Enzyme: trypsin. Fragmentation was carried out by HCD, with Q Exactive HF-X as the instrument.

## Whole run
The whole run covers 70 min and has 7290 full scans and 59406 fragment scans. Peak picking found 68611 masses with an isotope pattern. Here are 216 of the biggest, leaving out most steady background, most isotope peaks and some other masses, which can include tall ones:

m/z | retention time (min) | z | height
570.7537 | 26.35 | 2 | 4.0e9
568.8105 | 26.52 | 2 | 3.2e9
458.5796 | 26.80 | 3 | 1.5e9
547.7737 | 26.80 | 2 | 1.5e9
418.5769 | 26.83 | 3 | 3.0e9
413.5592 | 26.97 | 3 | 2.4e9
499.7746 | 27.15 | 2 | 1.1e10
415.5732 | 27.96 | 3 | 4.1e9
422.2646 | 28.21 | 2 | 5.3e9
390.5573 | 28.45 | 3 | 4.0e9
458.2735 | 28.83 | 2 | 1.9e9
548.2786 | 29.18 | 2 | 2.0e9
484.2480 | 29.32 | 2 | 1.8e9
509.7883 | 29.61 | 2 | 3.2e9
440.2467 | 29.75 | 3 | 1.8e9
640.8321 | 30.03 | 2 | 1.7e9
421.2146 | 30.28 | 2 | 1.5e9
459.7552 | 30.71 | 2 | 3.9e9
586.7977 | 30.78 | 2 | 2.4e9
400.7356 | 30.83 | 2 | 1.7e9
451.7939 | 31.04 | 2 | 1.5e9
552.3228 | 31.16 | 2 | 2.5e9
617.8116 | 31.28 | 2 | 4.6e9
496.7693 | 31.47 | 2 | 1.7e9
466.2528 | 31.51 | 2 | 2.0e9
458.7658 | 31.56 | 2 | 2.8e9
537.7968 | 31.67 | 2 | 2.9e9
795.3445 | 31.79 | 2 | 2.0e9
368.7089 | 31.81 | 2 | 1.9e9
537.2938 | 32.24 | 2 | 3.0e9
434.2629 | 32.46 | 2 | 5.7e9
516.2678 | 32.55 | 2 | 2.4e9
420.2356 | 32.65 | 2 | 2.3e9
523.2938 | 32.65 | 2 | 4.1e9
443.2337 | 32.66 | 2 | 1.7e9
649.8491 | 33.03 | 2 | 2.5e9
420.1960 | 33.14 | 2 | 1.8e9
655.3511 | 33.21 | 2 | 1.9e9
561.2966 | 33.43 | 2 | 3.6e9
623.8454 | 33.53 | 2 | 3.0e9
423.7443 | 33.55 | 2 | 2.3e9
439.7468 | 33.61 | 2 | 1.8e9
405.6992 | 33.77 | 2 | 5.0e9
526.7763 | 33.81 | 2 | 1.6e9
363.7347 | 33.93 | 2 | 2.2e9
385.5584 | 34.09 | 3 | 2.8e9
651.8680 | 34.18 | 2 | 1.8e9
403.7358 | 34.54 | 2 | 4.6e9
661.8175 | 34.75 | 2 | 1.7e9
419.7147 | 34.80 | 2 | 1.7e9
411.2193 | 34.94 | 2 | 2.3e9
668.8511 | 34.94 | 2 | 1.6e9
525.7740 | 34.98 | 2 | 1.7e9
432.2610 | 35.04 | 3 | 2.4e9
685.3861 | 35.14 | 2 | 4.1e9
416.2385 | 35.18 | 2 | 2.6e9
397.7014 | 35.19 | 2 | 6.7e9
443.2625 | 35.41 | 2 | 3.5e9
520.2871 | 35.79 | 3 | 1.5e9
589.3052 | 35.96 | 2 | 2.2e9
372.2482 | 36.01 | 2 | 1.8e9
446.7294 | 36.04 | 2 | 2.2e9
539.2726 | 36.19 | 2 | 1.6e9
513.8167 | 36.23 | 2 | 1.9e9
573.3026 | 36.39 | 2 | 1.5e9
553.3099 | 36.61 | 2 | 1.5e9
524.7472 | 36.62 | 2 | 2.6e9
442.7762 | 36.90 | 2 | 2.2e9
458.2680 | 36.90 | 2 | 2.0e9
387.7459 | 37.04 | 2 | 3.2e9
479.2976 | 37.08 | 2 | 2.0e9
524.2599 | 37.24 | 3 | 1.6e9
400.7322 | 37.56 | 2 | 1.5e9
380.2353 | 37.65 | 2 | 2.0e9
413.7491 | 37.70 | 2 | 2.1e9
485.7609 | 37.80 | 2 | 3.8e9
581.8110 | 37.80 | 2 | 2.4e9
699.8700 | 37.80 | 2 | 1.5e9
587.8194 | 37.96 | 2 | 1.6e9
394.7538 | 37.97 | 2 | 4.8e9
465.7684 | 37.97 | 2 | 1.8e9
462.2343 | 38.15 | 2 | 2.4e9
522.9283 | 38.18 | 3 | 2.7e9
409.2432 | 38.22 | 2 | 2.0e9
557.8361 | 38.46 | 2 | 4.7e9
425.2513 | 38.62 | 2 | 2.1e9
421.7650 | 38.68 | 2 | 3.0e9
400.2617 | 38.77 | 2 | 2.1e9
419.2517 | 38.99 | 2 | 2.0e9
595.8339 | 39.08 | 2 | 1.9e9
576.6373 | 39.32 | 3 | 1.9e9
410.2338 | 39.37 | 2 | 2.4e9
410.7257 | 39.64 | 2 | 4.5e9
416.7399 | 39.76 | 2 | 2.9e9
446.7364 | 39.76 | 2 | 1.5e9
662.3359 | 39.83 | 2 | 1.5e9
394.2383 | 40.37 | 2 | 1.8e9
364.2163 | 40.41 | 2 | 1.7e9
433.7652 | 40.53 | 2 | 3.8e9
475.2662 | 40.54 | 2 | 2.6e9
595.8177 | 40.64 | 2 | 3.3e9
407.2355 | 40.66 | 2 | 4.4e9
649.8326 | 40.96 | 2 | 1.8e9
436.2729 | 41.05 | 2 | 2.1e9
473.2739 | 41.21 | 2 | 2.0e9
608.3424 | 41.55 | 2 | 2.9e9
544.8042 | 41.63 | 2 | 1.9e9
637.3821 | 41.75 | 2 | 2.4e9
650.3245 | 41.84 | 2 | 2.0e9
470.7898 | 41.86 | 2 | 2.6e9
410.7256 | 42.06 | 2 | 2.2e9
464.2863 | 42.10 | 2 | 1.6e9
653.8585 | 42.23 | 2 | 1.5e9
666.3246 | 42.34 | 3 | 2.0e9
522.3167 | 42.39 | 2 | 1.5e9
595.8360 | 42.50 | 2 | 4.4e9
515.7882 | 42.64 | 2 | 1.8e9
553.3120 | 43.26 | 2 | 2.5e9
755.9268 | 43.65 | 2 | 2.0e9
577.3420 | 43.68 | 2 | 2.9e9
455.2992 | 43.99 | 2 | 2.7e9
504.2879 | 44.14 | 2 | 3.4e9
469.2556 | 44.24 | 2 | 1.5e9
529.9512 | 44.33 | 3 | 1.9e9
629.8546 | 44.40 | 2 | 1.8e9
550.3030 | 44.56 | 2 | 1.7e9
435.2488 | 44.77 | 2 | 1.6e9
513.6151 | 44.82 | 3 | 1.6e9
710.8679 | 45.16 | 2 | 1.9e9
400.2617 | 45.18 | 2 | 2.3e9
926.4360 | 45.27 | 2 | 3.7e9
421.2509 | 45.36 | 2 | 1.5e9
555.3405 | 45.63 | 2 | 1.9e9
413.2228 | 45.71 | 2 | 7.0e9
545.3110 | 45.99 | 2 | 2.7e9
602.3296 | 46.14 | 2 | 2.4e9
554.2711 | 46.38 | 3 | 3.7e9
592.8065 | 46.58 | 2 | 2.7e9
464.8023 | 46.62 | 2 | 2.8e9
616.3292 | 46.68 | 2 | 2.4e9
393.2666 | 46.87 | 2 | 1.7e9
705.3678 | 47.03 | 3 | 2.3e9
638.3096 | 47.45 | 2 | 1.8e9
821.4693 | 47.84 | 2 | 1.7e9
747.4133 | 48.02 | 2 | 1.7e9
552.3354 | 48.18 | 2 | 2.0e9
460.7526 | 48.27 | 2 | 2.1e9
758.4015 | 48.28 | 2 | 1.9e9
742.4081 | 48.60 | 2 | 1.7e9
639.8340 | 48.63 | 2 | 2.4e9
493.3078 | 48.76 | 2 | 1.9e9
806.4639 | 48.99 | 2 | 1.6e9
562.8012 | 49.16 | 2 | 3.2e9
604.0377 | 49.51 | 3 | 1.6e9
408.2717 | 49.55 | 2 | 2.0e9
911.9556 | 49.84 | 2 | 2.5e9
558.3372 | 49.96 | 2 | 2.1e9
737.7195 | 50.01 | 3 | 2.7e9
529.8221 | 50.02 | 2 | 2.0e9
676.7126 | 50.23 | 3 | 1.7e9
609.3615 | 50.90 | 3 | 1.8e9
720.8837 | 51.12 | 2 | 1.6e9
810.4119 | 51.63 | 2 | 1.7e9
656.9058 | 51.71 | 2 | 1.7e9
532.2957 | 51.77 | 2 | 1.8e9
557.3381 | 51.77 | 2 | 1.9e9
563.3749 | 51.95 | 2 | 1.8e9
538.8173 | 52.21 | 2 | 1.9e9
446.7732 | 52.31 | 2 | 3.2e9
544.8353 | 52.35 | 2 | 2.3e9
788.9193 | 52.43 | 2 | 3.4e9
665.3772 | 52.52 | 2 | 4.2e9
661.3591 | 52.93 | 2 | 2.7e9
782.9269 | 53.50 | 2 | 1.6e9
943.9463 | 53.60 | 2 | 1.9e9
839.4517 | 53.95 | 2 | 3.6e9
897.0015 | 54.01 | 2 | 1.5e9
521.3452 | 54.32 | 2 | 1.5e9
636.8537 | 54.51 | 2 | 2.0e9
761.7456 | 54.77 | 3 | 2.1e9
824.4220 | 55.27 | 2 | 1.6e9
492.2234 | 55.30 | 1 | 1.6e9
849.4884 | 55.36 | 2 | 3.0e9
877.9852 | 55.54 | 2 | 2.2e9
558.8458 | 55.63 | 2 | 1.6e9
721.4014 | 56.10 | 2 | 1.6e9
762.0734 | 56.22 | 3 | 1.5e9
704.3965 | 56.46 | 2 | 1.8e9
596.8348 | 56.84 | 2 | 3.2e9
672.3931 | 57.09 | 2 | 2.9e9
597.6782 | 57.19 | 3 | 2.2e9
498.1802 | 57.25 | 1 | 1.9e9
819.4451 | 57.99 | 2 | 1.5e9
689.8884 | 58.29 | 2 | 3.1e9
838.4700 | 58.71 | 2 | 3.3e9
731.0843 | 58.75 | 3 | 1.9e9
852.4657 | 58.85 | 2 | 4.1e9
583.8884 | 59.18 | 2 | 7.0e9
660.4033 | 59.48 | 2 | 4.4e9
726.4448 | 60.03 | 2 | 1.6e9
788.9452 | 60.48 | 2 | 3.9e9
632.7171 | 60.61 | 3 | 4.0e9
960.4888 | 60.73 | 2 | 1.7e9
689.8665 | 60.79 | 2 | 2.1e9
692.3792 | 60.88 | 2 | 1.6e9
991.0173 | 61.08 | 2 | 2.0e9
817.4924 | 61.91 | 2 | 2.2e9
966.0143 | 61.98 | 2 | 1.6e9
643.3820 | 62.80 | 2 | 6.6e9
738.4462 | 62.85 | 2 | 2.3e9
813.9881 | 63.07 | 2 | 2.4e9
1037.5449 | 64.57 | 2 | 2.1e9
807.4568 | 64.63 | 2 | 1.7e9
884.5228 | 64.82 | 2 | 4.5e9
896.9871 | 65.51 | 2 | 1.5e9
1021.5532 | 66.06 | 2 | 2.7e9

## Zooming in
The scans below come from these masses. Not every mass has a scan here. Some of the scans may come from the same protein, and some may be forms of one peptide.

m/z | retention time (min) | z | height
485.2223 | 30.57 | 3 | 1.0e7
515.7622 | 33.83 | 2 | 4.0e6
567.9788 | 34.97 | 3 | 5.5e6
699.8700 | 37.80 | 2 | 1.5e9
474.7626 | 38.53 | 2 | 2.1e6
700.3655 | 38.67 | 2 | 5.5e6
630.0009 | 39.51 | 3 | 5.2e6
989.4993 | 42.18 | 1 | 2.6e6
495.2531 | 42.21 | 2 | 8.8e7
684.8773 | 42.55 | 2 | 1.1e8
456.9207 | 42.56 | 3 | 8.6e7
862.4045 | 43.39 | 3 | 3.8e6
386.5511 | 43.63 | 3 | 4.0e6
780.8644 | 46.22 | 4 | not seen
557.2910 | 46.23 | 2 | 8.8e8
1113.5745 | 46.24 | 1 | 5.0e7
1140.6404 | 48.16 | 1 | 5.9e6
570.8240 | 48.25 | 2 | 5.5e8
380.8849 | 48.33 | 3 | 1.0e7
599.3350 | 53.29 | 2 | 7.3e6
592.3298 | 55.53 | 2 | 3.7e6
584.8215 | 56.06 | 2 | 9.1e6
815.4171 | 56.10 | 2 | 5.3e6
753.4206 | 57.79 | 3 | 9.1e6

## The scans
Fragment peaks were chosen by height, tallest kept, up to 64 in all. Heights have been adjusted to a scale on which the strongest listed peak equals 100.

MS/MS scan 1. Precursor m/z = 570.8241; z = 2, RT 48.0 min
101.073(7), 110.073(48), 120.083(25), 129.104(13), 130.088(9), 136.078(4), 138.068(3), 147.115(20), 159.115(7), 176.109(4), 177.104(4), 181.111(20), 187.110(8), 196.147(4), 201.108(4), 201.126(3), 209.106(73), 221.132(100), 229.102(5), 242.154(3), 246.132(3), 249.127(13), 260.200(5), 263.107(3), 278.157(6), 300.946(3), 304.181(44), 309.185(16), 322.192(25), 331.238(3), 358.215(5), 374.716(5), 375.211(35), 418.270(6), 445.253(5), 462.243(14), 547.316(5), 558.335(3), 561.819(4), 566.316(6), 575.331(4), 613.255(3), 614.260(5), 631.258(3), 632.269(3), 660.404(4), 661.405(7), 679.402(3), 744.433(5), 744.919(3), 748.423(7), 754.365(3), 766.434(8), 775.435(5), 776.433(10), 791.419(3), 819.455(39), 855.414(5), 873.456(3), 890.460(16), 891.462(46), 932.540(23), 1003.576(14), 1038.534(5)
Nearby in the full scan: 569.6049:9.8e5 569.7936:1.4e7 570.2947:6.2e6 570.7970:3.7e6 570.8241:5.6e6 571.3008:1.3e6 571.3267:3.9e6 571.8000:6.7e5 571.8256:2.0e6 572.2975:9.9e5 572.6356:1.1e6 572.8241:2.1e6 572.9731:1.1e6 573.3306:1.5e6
Candidate: HALPFLSPMK
P(correct): 0.99
Ions assigned: [(147.115, "y1 +K"), (278.157, "y2 +M"), (375.211, "y3 +P"), (462.243, "y4 +S"), (575.331, "y5 +L"), (819.455, "y7 +PF"), (932.540, "y8 +L"), (1003.576, "y9 +A"), (209.106, "b2 +HA"), (322.192, "b3 +L"), (566.316, "b5 +PF"), (679.402, "b6 +L"), (766.434, "b7 +S"), (129.104, "y1-H2O"), (130.088, "y1-NH3"), (304.181, "b3-H2O"), (748.423, "b7-H2O"), (374.716, "b7-H2O++"), (181.111, "a2"), (561.819, "precursor-H2O++"), (201.108, "int PM-CO"), (201.126, "int LS"), (229.102, "int PM"), (358.215, "int LPF"), (445.253, "int PFLS"), (110.073, "Imm-H"), (120.083, "Imm-F")]
Looks chimeric with: TFDDLESAIK (2+), giving b2 249.127, y2 260.200, y3 331.238, y4 418.270, y5 547.316, y6 660.404, y7 775.435, y8 890.460

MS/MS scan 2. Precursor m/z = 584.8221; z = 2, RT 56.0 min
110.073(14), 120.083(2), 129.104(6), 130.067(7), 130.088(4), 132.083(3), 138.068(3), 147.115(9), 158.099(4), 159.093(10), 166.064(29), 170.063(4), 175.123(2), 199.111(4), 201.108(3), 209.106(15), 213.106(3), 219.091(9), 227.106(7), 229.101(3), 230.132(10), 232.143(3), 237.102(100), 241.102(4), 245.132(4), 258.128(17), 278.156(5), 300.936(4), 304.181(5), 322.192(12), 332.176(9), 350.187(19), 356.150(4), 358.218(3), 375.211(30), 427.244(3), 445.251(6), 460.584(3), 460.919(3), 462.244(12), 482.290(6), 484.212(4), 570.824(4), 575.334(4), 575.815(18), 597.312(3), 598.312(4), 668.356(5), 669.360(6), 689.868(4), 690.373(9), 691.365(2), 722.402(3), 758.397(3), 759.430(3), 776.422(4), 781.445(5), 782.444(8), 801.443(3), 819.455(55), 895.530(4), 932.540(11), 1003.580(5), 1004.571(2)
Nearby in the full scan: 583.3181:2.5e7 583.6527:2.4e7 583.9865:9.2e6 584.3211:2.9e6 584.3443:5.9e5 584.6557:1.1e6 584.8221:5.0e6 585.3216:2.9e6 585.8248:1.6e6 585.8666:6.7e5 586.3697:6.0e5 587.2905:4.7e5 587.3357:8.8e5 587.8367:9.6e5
Compared with scan 1, this peptide measures about 28.00 Da heavier. Shared peaks include that scan's y1, y2, y3, y4, y5, y7, y8 and y9. Shifted by that mass: that scan's b2 to 237.102, b3 to 350.187.
Candidate: [Formyl]-HALPFLSPMK
P(correct): 0.85
Ions assigned: [(147.115, "y1 +K"), (278.156, "y2 +M"), (375.211, "y3 +P"), (462.244, "y4 +S"), (575.334, "y5 +L"), (722.402, "y6 +F"), (819.455, "y7 +P"), (932.540, "y8 +L"), (1003.580, "y9 +A"), (166.064, "b1 +[Formyl]-H"), (237.102, "b2 +A"), (350.187, "b3 +L"), (129.104, "y1-H2O"), (130.088, "y1-NH3"), (801.443, "y7-H2O"), (219.091, "b2-H2O"), (332.176, "b3-H2O"), (776.422, "b7-H2O"), (138.068, "a1"), (209.106, "a2"), (322.192, "a3"), (575.815, "precursor-H2O++"), (245.132, "int PF"), (358.218, "int LPF"), (445.251, "int PFLS"), (110.073, "Imm-H"), (120.083, "Imm-F")]

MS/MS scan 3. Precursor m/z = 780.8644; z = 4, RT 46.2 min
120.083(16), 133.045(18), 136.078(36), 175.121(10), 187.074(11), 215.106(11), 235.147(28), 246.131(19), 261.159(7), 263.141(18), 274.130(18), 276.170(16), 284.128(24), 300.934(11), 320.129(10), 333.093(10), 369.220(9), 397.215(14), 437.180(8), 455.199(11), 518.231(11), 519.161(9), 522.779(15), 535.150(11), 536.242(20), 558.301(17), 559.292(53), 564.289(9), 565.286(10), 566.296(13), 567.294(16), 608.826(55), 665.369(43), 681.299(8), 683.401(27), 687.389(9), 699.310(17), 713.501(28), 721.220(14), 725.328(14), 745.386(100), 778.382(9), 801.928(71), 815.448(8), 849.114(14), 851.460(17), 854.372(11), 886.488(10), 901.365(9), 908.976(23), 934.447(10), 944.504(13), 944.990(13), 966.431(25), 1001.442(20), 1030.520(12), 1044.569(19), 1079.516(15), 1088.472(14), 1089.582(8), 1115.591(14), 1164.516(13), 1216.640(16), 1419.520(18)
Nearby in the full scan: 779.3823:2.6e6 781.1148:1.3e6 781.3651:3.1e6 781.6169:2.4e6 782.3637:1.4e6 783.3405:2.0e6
Candidate: VYSADYSDC[Carbamidomethyl]GDADVIC[Carbamidomethyl]ITAGTAQKPGETR
P(correct): 0.99
Ions assigned: [(175.121, "y1 +R"), (276.170, "y2 +T"), (559.292, "y5 +PGE"), (687.389, "y6 +K"), (815.448, "y7 +Q"), (886.488, "y8 +A"), (522.779, "y10++ +GT"), (1115.591, "y11 +A"), (558.301, "y11++"), (1216.640, "y12 +T"), (608.826, "y12++"), (665.369, "y13++ +I"), (745.386, "y14++ +C[Carbamidomethyl]"), (801.928, "y15++ +I"), (851.460, "y16++ +V"), (908.976, "y17++ +D"), (944.504, "y18++ +A"), (1030.520, "y20++ +GD"), (263.141, "b2 +VY"), (536.242, "b5 +SAD"), (699.310, "b6 +Y"), (901.365, "b8 +SD"), (1419.520, "b13"), (518.231, "b5-H2O"), (681.299, "b6-H2O"), (235.147, "a2"), (187.074, "int AD"), (215.106, "int DV"), (284.128, "int PGE"), (333.093, "int DC[Carbamidomethyl]G"), (133.045, "Imm-C(cam)"), (136.078, "Imm-Y")]

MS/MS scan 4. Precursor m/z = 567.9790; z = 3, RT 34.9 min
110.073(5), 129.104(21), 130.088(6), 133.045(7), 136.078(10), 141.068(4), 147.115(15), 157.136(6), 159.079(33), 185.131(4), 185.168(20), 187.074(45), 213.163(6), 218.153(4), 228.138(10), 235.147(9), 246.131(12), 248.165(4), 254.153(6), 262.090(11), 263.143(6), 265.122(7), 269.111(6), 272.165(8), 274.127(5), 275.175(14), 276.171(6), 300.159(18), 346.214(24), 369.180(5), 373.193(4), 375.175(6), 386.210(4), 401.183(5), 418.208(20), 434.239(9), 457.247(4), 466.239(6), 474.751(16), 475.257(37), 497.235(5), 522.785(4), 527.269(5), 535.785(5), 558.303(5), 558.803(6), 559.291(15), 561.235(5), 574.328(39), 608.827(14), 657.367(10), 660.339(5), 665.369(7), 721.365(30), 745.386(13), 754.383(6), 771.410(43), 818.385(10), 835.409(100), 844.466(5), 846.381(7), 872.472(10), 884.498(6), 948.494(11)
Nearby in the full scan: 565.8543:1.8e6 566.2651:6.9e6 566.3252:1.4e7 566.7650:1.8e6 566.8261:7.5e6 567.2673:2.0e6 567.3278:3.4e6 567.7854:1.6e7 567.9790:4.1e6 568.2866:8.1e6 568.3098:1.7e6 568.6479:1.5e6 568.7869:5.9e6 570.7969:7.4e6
Against scan 3, the neutral mass is about 1418.51 Da lighter. The peaks in common include scan 3's y2, y5, y10++, y11++, y12++, y13++ and y14++.
Candidate: VIC[Carbamidomethyl]ITAGTAQKPGETR
P(correct): 0.90
Ions assigned: [(276.171, "y2 +TR"), (559.291, "y5 +PGE"), (522.785, "y10++"), (558.303, "y11++ +A"), (608.827, "y12++ +T"), (665.369, "y13++ +I"), (745.386, "y14++ +C[Carbamidomethyl]"), (213.163, "b2 +VI"), (373.193, "b3 +C[Carbamidomethyl]"), (185.168, "a2"), (133.045, "Imm-C(cam)"), (558.803, "y11++ isotope")]

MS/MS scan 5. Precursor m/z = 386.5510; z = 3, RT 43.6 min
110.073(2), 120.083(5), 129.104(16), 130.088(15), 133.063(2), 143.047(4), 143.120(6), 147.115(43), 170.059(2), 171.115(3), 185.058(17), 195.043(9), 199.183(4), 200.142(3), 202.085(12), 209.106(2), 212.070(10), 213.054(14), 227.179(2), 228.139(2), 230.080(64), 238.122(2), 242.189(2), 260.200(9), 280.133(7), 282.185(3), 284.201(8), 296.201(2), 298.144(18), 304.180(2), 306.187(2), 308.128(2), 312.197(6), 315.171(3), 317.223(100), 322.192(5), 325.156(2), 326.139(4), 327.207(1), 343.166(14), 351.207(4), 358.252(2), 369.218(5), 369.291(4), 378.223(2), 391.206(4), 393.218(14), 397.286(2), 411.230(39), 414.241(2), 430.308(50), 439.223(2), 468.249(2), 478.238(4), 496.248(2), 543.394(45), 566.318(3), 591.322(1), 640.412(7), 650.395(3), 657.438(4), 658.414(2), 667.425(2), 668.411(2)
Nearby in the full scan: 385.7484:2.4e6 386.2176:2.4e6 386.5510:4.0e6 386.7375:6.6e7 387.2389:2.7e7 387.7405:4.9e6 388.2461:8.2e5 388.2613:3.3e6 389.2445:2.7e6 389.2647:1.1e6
Candidate: HALPFLSPM[Oxidation]K via the M+1 peak
P(correct): 0.45
Could also be: HALPFLSP[Oxidation]MK via the M+1 peak - 0.05
Ions assigned (top candidate): [(147.115, "y1 +K"), (391.206, "y3 +PM[Oxidation]"), (478.238, "y4 +S"), (591.322, "y5 +L"), (209.106, "b2 +HA"), (322.192, "b3 +L"), (566.318, "b5 +PF"), (129.104, "y1-H2O"), (130.088, "y1-NH3"), (327.207, "y3-CH4SO"), (414.241, "y4-CH4SO"), (304.180, "b3-H2O"), (110.073, "Imm-H"), (120.083, "Imm-F")]

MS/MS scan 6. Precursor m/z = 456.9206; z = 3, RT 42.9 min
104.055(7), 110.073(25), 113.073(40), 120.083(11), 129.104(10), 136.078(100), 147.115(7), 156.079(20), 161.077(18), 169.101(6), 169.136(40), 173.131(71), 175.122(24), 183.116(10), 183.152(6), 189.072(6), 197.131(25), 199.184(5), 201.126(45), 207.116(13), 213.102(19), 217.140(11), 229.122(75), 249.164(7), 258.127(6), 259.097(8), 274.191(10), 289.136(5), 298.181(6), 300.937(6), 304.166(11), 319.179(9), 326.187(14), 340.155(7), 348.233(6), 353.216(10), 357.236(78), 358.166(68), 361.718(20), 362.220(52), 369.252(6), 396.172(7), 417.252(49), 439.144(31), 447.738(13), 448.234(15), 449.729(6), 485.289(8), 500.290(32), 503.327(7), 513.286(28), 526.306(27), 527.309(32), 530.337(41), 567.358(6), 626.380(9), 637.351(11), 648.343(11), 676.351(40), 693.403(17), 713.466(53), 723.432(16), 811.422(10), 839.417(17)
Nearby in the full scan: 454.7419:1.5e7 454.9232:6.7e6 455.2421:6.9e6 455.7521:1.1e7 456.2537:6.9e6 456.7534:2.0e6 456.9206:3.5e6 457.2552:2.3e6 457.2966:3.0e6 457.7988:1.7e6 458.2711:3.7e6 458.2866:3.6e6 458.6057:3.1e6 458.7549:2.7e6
Candidate: VRDAAYYIIER
P(correct): 0.99
Ions assigned: [(175.122, "y1 +R"), (304.166, "y2 +E"), (417.252, "y3 +I"), (530.337, "y4 +I"), (693.403, "y5 +Y"), (513.286, "b5"), (676.351, "b6 +Y"), (839.417, "b7 +Y"), (120.083, "b2-NH3++"), (485.289, "a5"), (811.422, "a7"), (136.078, "Imm-Y")]

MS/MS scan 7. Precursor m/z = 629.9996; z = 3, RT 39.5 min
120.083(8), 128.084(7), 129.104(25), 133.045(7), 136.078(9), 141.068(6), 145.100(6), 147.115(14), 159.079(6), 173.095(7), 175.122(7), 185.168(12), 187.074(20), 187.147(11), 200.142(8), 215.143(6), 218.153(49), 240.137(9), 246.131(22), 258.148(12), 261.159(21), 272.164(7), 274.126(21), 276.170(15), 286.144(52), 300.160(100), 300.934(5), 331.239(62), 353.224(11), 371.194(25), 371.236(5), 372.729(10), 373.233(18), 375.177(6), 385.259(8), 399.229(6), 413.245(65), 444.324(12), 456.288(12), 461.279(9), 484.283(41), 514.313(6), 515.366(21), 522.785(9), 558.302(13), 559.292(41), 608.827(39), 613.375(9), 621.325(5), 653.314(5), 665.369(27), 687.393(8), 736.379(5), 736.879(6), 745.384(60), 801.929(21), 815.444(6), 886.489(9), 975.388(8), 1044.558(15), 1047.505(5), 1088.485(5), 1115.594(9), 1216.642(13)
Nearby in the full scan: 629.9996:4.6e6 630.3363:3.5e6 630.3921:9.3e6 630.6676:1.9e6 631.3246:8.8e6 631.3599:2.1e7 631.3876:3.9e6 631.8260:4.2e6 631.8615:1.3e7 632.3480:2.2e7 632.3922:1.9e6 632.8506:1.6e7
Relative to scan 4, this peptide measures about 186.06 Da heavier. Recurring here: scan 4's y2, y5, y10++, y11++, y12++, y13++ and y14++. Shifted by that mass: scan 4's b2 to 399.229 (b4 here).
Candidate: ADVIC[Carbamidomethyl]ITAGTAQKPGETR
P(correct): 0.99
Ions assigned: [(175.122, "y1 +R"), (276.170, "y2 +T"), (559.292, "y5 +PGE"), (687.393, "y6 +K"), (815.444, "y7 +Q"), (886.489, "y8 +A"), (1044.558, "y10 +GT"), (522.785, "y10++"), (1115.594, "y11 +A"), (558.302, "y11++"), (1216.642, "y12 +T"), (608.827, "y12++"), (665.369, "y13++ +I"), (745.384, "y14++ +C[Carbamidomethyl]"), (801.929, "y15++ +I"), (187.074, "b2 +AD"), (286.144, "b3 +V"), (399.229, "b4 +I"), (736.379, "y14-H2O++"), (736.879, "y14-NH3++"), (159.079, "a2"), (258.148, "a3"), (371.236, "a4"), (375.177, "int C[Carbamidomethyl]IT"), (133.045, "Imm-C(cam)")]

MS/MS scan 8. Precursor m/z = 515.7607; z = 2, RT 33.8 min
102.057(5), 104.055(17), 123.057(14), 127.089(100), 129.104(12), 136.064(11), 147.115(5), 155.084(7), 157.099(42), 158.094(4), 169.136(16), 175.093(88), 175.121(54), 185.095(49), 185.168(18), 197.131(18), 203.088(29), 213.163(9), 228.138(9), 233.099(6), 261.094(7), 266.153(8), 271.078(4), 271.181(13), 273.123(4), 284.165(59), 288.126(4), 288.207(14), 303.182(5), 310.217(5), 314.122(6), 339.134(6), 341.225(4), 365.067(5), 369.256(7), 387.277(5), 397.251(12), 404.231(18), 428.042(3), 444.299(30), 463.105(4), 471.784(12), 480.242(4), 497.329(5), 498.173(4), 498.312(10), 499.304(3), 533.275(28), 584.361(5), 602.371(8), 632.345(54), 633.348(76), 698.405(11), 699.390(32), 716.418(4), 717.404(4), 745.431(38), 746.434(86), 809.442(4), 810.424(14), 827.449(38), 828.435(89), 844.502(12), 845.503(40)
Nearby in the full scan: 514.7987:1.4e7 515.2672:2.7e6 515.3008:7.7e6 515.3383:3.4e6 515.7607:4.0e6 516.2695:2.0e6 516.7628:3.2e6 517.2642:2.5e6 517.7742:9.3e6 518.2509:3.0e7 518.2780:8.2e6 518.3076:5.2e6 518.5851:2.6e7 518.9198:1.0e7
Candidate: AMEN[Ammonia-loss]SAGVLR
P(correct): 0.70
Ions assigned: [(175.121, "y1 +R"), (288.207, "y2 +L"), (387.277, "y3 +V"), (444.299, "y4 +G"), (602.371, "y6 +SA"), (699.390, "y7 +N[Ammonia-loss]"), (828.435, "y8 +E"), (480.242, "y9++ +M"), (203.088, "b2 +AM"), (158.094, "y1-NH3"), (271.181, "y2-NH3"), (498.312, "y5-NH3"), (584.361, "y6-H2O"), (810.424, "y8-H2O"), (314.122, "b3-H2O"), (498.173, "b5-H2O"), (175.093, "a2"), (228.138, "int AGV"), (341.225, "int AGVL"), (102.057, "Imm-E"), (104.055, "Imm-M")]

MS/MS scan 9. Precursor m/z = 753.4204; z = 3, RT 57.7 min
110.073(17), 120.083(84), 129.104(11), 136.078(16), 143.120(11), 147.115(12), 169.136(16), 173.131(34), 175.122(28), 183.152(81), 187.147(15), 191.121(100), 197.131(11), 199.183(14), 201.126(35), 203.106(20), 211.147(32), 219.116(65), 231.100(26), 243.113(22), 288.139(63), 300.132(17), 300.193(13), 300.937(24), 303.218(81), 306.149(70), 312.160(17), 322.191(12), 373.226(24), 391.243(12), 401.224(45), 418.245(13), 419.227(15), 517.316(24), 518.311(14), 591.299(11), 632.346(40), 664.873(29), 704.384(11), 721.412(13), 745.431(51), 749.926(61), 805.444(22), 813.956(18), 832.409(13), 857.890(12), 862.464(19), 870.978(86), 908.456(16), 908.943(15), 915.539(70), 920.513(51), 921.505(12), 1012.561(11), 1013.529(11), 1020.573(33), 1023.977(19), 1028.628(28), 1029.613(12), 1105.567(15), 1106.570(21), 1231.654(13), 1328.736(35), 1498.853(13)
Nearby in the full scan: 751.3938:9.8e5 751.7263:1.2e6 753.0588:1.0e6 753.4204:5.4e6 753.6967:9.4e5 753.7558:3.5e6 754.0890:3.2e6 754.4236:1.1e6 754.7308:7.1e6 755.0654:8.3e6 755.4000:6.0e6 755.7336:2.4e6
Candidate: AFSLVNQGIGNELGIIDVDKR
P(correct): 0.99
Ions assigned: [(175.122, "y1 +R"), (303.218, "y2 +K"), (418.245, "y3 +D"), (517.316, "y4 +V"), (745.431, "y6 +ID"), (915.539, "y8 +GI"), (1028.628, "y9 +L"), (1328.736, "y12 +GNE"), (664.873, "y12++"), (721.412, "y13++ +I"), (1498.853, "y14 +G"), (749.926, "y14++"), (813.956, "y15++ +Q"), (870.978, "y16++ +N"), (920.513, "y17++ +V"), (1020.573, "y19++ +SL"), (219.116, "b2 +AF"), (306.149, "b3 +S"), (632.346, "b6 +LVN"), (805.444, "y15-NH3++"), (862.464, "y16-NH3++"), (288.139, "b3-H2O"), (401.224, "b4-H2O"), (191.121, "a2"), (173.131, "int SL-CO"), (201.126, "int SL"), (243.113, "int NQ"), (120.083, "Imm-F")]

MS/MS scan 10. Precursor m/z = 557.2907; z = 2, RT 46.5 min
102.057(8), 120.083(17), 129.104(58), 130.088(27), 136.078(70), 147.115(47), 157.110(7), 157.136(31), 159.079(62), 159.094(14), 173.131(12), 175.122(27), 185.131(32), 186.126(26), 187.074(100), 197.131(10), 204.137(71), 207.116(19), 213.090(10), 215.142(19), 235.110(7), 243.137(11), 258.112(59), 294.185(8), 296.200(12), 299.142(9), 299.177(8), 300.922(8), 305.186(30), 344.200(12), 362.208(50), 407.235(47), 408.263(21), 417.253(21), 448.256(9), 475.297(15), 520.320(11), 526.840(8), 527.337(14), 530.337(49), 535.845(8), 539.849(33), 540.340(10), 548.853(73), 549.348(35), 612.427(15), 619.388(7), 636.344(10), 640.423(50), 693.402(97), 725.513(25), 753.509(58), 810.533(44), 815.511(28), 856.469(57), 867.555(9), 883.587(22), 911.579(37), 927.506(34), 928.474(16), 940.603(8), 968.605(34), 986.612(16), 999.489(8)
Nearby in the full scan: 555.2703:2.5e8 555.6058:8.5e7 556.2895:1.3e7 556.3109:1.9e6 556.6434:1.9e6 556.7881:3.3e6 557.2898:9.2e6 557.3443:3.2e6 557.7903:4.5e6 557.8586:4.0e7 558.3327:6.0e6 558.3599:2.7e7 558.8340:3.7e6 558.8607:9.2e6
Against scan 6, the neutral mass is about 255.17 Da lighter. Recurring here: that scan's y1, y3, y4 and y5. Moved by the same mass: that scan's b5 to 258.112 (b3 here).
Candidate: DAAYYIIER
P(correct): 0.99
Ions assigned: [(175.122, "y1 +R"), (417.253, "y3 +IE"), (530.337, "y4 +I"), (693.402, "y5 +Y"), (856.469, "y6 +Y"), (927.506, "y7 +A"), (187.074, "b2 +DA"), (258.112, "b3 +A"), (157.110, "y1-H2O"), (159.079, "a2"), (102.057, "Imm-E"), (136.078, "Imm-Y")]
Looks chimeric with: RLGISLLGTGK (2+), giving y1 147.115, y2 204.137, y3 305.186, y4 362.208, y5 475.297, b5 527.337, b6 640.423, b7 753.509, b8 810.533, b9 911.579, b10 968.605

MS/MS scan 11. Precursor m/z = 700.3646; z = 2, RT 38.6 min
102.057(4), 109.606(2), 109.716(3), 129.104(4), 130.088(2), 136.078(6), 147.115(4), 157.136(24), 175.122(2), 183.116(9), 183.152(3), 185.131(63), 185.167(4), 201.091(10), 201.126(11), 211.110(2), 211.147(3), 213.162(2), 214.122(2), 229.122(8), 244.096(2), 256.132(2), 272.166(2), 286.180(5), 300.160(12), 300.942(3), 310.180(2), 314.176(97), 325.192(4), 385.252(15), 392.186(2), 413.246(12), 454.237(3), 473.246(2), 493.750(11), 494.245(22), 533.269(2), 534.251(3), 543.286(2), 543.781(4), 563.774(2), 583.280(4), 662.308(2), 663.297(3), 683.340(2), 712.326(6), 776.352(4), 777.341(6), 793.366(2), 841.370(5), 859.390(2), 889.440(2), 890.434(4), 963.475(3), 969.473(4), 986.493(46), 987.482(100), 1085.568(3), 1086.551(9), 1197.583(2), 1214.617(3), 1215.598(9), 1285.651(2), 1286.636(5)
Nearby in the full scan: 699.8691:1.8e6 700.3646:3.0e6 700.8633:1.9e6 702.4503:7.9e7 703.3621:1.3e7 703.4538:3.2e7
Candidate: IAEVPLN[Deamidated]EEEQK
P(correct): 0.70
Could also be: IAEVPLNEEEQ[Deamidated]K - 0.30
Ions assigned (top candidate): [(147.115, "y1 +K"), (533.269, "y4 +EEQ"), (662.308, "y5 +E"), (777.341, "y6 +N[Deamidated]"), (890.434, "y7 +L"), (987.482, "y8 +P"), (494.245, "y8++"), (1086.551, "y9 +V"), (543.781, "y9++"), (1215.598, "y10 +E"), (1286.636, "y11 +A"), (185.131, "b2 +IA"), (314.176, "b3 +E"), (413.246, "b4 +V"), (129.104, "y1-H2O"), (130.088, "y1-NH3"), (969.473, "y8-H2O"), (1197.583, "y10-H2O"), (157.136, "a2"), (286.180, "a3"), (385.252, "a4"), (183.152, "int PL-CO"), (201.091, "int AE"), (201.126, "int EV-CO"), (211.110, "int EV-H2O"), (211.147, "int PL"), (229.122, "int EV"), (300.160, "int AEV"), (102.057, "Imm-E")]

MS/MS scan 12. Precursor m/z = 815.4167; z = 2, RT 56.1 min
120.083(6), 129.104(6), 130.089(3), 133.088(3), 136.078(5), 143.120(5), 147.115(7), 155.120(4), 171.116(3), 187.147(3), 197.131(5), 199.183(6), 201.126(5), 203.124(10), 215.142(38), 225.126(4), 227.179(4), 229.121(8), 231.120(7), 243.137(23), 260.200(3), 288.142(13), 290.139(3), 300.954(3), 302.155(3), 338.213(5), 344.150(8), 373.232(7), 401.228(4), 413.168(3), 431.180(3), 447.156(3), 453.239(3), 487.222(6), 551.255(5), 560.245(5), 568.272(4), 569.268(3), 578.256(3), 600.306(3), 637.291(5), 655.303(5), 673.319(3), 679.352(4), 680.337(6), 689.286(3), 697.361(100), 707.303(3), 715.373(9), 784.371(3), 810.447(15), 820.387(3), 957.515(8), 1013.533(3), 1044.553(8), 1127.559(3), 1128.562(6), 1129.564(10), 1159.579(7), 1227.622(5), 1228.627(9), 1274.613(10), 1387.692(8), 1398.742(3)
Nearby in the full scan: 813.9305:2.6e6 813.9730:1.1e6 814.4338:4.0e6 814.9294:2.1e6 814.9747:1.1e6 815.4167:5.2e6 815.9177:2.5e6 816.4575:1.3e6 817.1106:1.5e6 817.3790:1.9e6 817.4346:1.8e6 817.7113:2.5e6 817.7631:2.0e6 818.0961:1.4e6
Candidate: EILDDSFIPID[Dehydrated]NEK
P(correct): 0.65
Could also be: EILDDSFIPIDNE[Dehydrated]K - 0.25
Ions assigned (top candidate): [(147.115, "y1 +K"), (487.222, "y4 +D[Dehydrated]NE"), (600.306, "y5 +I"), (697.361, "y6 +P"), (810.447, "y7 +I"), (957.515, "y8 +F"), (1044.553, "y9 +S"), (1159.579, "y10 +D"), (1274.613, "y11 +D"), (1387.692, "y12 +L"), (243.137, "b2 +EI"), (673.319, "b6"), (820.387, "b7 +F"), (129.104, "y1-H2O"), (130.089, "y1-NH3"), (679.352, "y6-H2O"), (680.337, "y6-NH3"), (225.126, "b2-H2O"), (338.213, "b3-H2O"), (453.239, "b4-H2O"), (568.272, "b5-H2O"), (655.303, "b6-H2O"), (215.142, "a2"), (199.183, "int IL-CO"), (201.126, "int LD-CO"), (227.179, "int IL"), (229.121, "int LD"), (344.150, "int LDD"), (431.180, "int LDDS"), (551.255, "int PID[Dehydrated]NE"), (120.083, "Imm-F")]

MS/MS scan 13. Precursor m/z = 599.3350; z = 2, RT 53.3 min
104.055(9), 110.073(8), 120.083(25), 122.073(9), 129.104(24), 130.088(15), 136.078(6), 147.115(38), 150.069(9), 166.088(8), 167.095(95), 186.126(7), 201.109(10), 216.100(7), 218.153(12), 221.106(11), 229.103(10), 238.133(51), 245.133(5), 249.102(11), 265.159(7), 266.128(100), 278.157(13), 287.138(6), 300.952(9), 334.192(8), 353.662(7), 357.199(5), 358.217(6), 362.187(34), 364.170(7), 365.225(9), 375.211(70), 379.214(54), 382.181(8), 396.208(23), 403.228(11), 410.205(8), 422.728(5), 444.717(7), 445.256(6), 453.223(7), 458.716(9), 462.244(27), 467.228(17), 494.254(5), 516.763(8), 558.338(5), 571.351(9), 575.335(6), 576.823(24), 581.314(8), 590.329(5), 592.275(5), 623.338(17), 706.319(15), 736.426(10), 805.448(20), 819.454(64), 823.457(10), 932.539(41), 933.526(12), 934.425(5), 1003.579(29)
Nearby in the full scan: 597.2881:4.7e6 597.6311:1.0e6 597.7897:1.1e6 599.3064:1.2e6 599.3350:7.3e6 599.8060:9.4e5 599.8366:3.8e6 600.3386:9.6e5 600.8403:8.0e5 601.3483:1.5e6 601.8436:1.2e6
Relative to scan 1, this peptide measures about 57.02 Da heavier. Recurring here: scan 1's y1, y2, y3, y4, y5, y7, y8 and y9. Shifted by that mass: that scan's b2 to 266.128, b3 to 379.214, b5 to 623.338, b6 to 736.426, b7 to 823.457.
Candidate: [Carbamidomethyl]-HALPFLSPMK
P(correct): 0.50
Could also be: H[Carbamidomethyl]ALPFLSPMK - 0.40
Ions assigned (top candidate): [(147.115, "y1 +K"), (278.157, "y2 +M"), (375.211, "y3 +P"), (462.244, "y4 +S"), (575.335, "y5 +L"), (819.454, "y7 +PF"), (932.539, "y8 +L"), (1003.579, "y9 +A"), (266.128, "b2 +[Carbamidomethyl]-HA"), (379.214, "b3 +L"), (623.338, "b5 +PF"), (736.426, "b6 +L"), (823.457, "b7 +S"), (129.104, "y1-H2O"), (130.088, "y1-NH3"), (357.199, "y3-H2O"), (805.448, "b7-H2O"), (403.228, "b7-H2O++"), (167.095, "a1"), (238.133, "a2"), (590.329, "precursor-H2O++"), (201.109, "int PM-CO"), (229.103, "int PM"), (245.133, "int PF"), (358.217, "int LPF"), (104.055, "Imm-M"), (110.073, "Imm-H"), (120.083, "Imm-F")]

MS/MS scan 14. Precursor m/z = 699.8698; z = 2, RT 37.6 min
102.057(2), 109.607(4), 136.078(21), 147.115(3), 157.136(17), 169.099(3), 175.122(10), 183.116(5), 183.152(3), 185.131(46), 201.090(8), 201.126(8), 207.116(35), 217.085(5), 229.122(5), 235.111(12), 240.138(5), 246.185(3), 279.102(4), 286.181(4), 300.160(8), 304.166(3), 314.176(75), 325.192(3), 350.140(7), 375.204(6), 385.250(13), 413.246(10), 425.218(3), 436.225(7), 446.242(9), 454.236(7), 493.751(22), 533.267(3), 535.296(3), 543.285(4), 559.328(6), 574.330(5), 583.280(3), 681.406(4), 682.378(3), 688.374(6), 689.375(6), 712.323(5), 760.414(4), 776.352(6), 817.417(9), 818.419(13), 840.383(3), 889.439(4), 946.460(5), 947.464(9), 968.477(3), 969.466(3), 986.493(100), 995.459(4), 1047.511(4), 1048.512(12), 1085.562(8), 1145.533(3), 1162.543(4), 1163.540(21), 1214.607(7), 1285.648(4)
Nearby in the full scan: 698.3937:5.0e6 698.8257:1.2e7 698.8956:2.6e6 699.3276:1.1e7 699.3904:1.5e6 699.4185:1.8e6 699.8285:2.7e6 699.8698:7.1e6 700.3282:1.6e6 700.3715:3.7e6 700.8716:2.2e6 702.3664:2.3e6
Candidate: IAEVPLNEEEQK
P(correct): 0.99
Ions assigned: [(147.115, "y1 +K"), (533.267, "y4 +EEQ"), (776.352, "y6 +NE"), (889.439, "y7 +L"), (986.493, "y8 +P"), (493.751, "y8++"), (1085.562, "y9 +V"), (543.285, "y9++"), (1214.607, "y10 +E"), (1285.648, "y11 +A"), (185.131, "b2 +IA"), (314.176, "b3 +E"), (413.246, "b4 +V"), (968.477, "y8-H2O"), (969.466, "y8-NH3"), (157.136, "a2"), (286.181, "a3"), (385.250, "a4"), (201.090, "int AE"), (201.126, "int EV-CO"), (229.122, "int EV"), (300.160, "int AEV"), (325.192, "int PLN"), (454.236, "int PLNE"), (583.280, "int PLNEE"), (712.323, "int PLNEEE"), (102.057, "Imm-E")]
Looks chimeric with: AYDTEEELAAER (2+), giving y1 175.122, b2 235.111, y2 304.166, b3 350.140, y3 375.204, y4 446.242, y5 559.328, y6 688.374, y7 817.417, y8 946.460, y9 1047.511, y10 1162.543

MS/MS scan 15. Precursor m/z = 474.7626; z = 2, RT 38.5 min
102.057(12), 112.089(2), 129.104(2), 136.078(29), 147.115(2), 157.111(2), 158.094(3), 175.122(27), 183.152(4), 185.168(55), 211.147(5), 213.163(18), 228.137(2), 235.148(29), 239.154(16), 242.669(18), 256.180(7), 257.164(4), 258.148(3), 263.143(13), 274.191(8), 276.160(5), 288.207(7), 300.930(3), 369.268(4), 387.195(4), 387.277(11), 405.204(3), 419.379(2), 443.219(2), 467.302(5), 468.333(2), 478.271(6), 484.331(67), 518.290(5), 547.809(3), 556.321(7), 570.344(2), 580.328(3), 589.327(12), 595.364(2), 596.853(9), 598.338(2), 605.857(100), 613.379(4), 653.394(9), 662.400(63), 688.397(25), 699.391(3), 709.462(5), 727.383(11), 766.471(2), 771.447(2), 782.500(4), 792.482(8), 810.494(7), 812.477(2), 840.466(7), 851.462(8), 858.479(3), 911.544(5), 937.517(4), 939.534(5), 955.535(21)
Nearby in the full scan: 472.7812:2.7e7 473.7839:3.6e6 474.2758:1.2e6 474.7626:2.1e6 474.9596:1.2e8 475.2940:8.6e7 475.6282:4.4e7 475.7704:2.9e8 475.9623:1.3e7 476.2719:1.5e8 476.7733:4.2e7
Candidate: TKEALEEK via the M+1 peak
P(correct): 0.85
Ions assigned: [(147.115, "y1 +K"), (276.160, "y2 +E"), (405.204, "y3 +E"), (518.290, "y4 +L"), (589.327, "y5 +A"), (129.104, "y1-H2O"), (258.148, "y2-H2O"), (387.195, "y3-H2O"), (102.057, "Imm-E")]

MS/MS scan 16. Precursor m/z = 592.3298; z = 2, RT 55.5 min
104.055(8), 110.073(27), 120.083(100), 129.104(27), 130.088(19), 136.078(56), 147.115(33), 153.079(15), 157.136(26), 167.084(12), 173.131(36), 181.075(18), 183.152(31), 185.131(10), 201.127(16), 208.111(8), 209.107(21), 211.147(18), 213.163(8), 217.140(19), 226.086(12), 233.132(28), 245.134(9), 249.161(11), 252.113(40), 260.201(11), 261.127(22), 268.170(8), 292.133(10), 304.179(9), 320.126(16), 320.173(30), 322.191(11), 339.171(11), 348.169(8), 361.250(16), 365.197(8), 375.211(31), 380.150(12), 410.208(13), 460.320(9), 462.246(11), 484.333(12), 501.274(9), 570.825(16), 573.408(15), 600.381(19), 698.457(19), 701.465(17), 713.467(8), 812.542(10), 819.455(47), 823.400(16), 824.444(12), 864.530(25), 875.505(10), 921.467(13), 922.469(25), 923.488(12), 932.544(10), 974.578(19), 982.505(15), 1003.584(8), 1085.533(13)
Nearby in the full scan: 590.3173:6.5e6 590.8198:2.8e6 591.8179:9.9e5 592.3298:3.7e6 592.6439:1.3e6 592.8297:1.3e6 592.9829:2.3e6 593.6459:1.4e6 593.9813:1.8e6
Compared with scan 1, the neutral mass is about 43.01 Da heavier. The peaks in common include scan 1's y1, y3, y7, y8 and y9. Moved by the same mass: scan 1's b2 to 252.113, b3 to 365.197.
Candidate: [Carbamyl]-HALPFLSPMK
P(correct): 0.90
Ions assigned: [(147.115, "y1 +K"), (375.211, "y3 +PM"), (819.455, "y7"), (932.544, "y8 +L"), (1003.584, "y9 +A"), (181.075, "b1 +[Carbamyl]-H"), (252.113, "b2 +A"), (365.197, "b3 +L"), (129.104, "y1-H2O"), (130.088, "y1-NH3"), (261.127, "y2-NH3"), (153.079, "a1"), (104.055, "Imm-M"), (110.073, "Imm-H"), (120.083, "Imm-F")]

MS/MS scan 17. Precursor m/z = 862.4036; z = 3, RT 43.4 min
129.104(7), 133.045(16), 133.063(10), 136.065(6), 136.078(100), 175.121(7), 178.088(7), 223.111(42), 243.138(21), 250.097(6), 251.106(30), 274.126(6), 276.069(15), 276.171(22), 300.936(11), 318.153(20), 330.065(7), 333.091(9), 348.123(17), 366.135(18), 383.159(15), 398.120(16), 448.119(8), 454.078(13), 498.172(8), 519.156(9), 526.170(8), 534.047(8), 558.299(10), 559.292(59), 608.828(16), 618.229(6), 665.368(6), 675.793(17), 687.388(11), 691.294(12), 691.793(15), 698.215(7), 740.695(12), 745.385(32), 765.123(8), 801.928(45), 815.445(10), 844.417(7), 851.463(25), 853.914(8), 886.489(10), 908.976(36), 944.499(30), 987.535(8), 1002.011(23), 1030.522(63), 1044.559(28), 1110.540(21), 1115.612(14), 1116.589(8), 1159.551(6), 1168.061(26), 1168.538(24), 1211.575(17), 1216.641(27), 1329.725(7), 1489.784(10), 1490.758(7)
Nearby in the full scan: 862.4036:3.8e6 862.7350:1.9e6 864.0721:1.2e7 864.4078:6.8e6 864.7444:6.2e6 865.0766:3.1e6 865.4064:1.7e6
Against scan 3, the neutral mass is about 535.24 Da lighter. Shared peaks include scan 3's y12++, y13++, y14++, y15++, y16++, y17++, y18++ and y20++. Moved by the same mass: scan 3's b8 to 366.135 (b3 here).
Candidate: YSDC[Carbamidomethyl]GDADVIC[Carbamidomethyl]ITAGTAQKPGETR
P(correct): 0.99
Ions assigned: [(175.121, "y1 +R"), (276.171, "y2 +T"), (559.292, "y5 +PGE"), (687.388, "y6 +K"), (815.445, "y7 +Q"), (886.489, "y8 +A"), (987.535, "y9 +T"), (1044.559, "y10 +G"), (558.299, "y11++ +A"), (1216.641, "y12 +T"), (608.828, "y12++"), (1329.725, "y13 +I"), (665.368, "y13++"), (745.385, "y14++ +C[Carbamidomethyl]"), (801.928, "y15++ +I"), (851.463, "y16++ +V"), (908.976, "y17++ +D"), (944.499, "y18++ +A"), (1002.011, "y19++ +D"), (1030.522, "y20++ +G"), (1110.540, "y21++ +C[Carbamidomethyl]"), (740.695, "y21+++"), (1168.061, "y22++ +D"), (1211.575, "y23++ +S"), (251.106, "b2 +YS"), (366.135, "b3 +D"), (526.170, "b4 +C[Carbamidomethyl]"), (698.215, "b6 +GD"), (348.123, "b3-H2O"), (223.111, "a2"), (498.172, "a4"), (274.126, "int IC[Carbamidomethyl]"), (276.069, "int DC[Carbamidomethyl]"), (333.091, "int DC[Carbamidomethyl]G"), (448.119, "int DC[Carbamidomethyl]GD"), (133.045, "Imm-C(cam)"), (136.078, "Imm-Y")]

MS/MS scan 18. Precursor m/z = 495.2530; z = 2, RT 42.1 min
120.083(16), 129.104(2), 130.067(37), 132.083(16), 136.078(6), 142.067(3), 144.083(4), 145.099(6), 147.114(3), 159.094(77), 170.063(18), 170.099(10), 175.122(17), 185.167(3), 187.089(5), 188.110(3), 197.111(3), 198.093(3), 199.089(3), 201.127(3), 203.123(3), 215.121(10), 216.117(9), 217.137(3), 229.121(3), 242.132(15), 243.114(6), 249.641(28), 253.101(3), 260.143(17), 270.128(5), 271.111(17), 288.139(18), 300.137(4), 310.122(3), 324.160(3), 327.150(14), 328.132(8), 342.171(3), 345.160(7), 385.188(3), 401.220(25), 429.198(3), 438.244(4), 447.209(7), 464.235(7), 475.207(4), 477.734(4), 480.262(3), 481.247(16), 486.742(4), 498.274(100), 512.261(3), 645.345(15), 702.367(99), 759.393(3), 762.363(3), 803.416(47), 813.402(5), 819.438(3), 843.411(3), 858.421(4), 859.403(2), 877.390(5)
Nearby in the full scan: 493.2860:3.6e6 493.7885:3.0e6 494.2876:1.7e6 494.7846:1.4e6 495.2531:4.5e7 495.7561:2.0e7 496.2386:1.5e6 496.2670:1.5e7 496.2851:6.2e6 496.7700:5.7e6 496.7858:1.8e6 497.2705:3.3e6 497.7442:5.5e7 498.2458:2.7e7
Candidate: WTGFPPER
P(correct): 0.99
Ions assigned: [(175.122, "y1 +R"), (401.220, "y3 +PE"), (498.274, "y4 +P"), (249.641, "y4++"), (645.345, "y5 +F"), (702.367, "y6 +G"), (803.416, "y7 +T"), (288.139, "b2 +WT"), (345.160, "b3 +G"), (480.262, "y4-H2O"), (481.247, "y4-NH3"), (270.128, "b2-H2O"), (327.150, "b3-H2O"), (260.143, "a2"), (486.742, "precursor-NH3++"), (324.160, "int PPE"), (120.083, "Imm-F"), (159.094, "Imm-W")]

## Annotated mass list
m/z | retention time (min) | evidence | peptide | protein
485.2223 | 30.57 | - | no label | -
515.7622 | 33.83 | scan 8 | AMEN[Ammonia-loss]SAGVLR (uncertain) | ldh, if the peptide is right
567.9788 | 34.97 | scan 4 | VIC[Carbamidomethyl]ITAGTAQKPGETR | ldh
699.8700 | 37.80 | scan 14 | IAEVPLNEEEQK | ldh
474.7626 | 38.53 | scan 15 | TKEALEEK via the M+1 peak | plsC
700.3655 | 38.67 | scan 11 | IAEVPLN[Deamidated]EEEQK (site uncertain) | ldh
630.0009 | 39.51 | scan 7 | ADVIC[Carbamidomethyl]ITAGTAQKPGETR | ldh
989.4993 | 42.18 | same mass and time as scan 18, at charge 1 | WTGFPPER | ldh
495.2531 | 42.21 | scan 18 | WTGFPPER | ldh
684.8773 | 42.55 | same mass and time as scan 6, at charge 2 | VRDAAYYIIER | ldh
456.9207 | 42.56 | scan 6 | VRDAAYYIIER | ldh
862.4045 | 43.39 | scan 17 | YSDC[Carbamidomethyl]GDADVIC[Carbamidomethyl]ITAGTAQKPGETR | ldh
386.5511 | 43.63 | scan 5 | HALPFLSPM[Oxidation]K via the M+1 peak (only a guess) | ldh, if the peptide is right
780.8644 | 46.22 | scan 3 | VYSADYSDC[Carbamidomethyl]GDADVIC[Carbamidomethyl]ITAGTAQKPGETR | ldh
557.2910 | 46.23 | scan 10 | DAAYYIIER | ldh
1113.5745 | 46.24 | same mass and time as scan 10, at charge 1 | DAAYYIIER | ldh
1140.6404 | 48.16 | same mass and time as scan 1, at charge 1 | HALPFLSPMK | ldh
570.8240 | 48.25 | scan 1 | HALPFLSPMK | ldh
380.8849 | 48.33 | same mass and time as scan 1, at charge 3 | HALPFLSPMK | ldh
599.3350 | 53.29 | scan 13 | [Carbamidomethyl]-HALPFLSPMK (site uncertain) | ldh
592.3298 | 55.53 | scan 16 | [Carbamyl]-HALPFLSPMK | ldh
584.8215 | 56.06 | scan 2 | [Formyl]-HALPFLSPMK | ldh
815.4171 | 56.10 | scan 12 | EILDDSFIPID[Dehydrated]NEK (site uncertain) | a variant or close relative of ldh
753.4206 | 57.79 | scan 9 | AFSLVNQGIGNELGIIDVDKR | ldh

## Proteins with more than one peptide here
- Scans 1, 2, 3, 4, 6, 7, 9, 10, 11, 12, 13, 14, 16, 17 and 18: 11 peptides of L-lactate dehydrogenase (ldh, A0A2X0QQL6) or of its close relatives. Scans 5 and 8 may belong here too.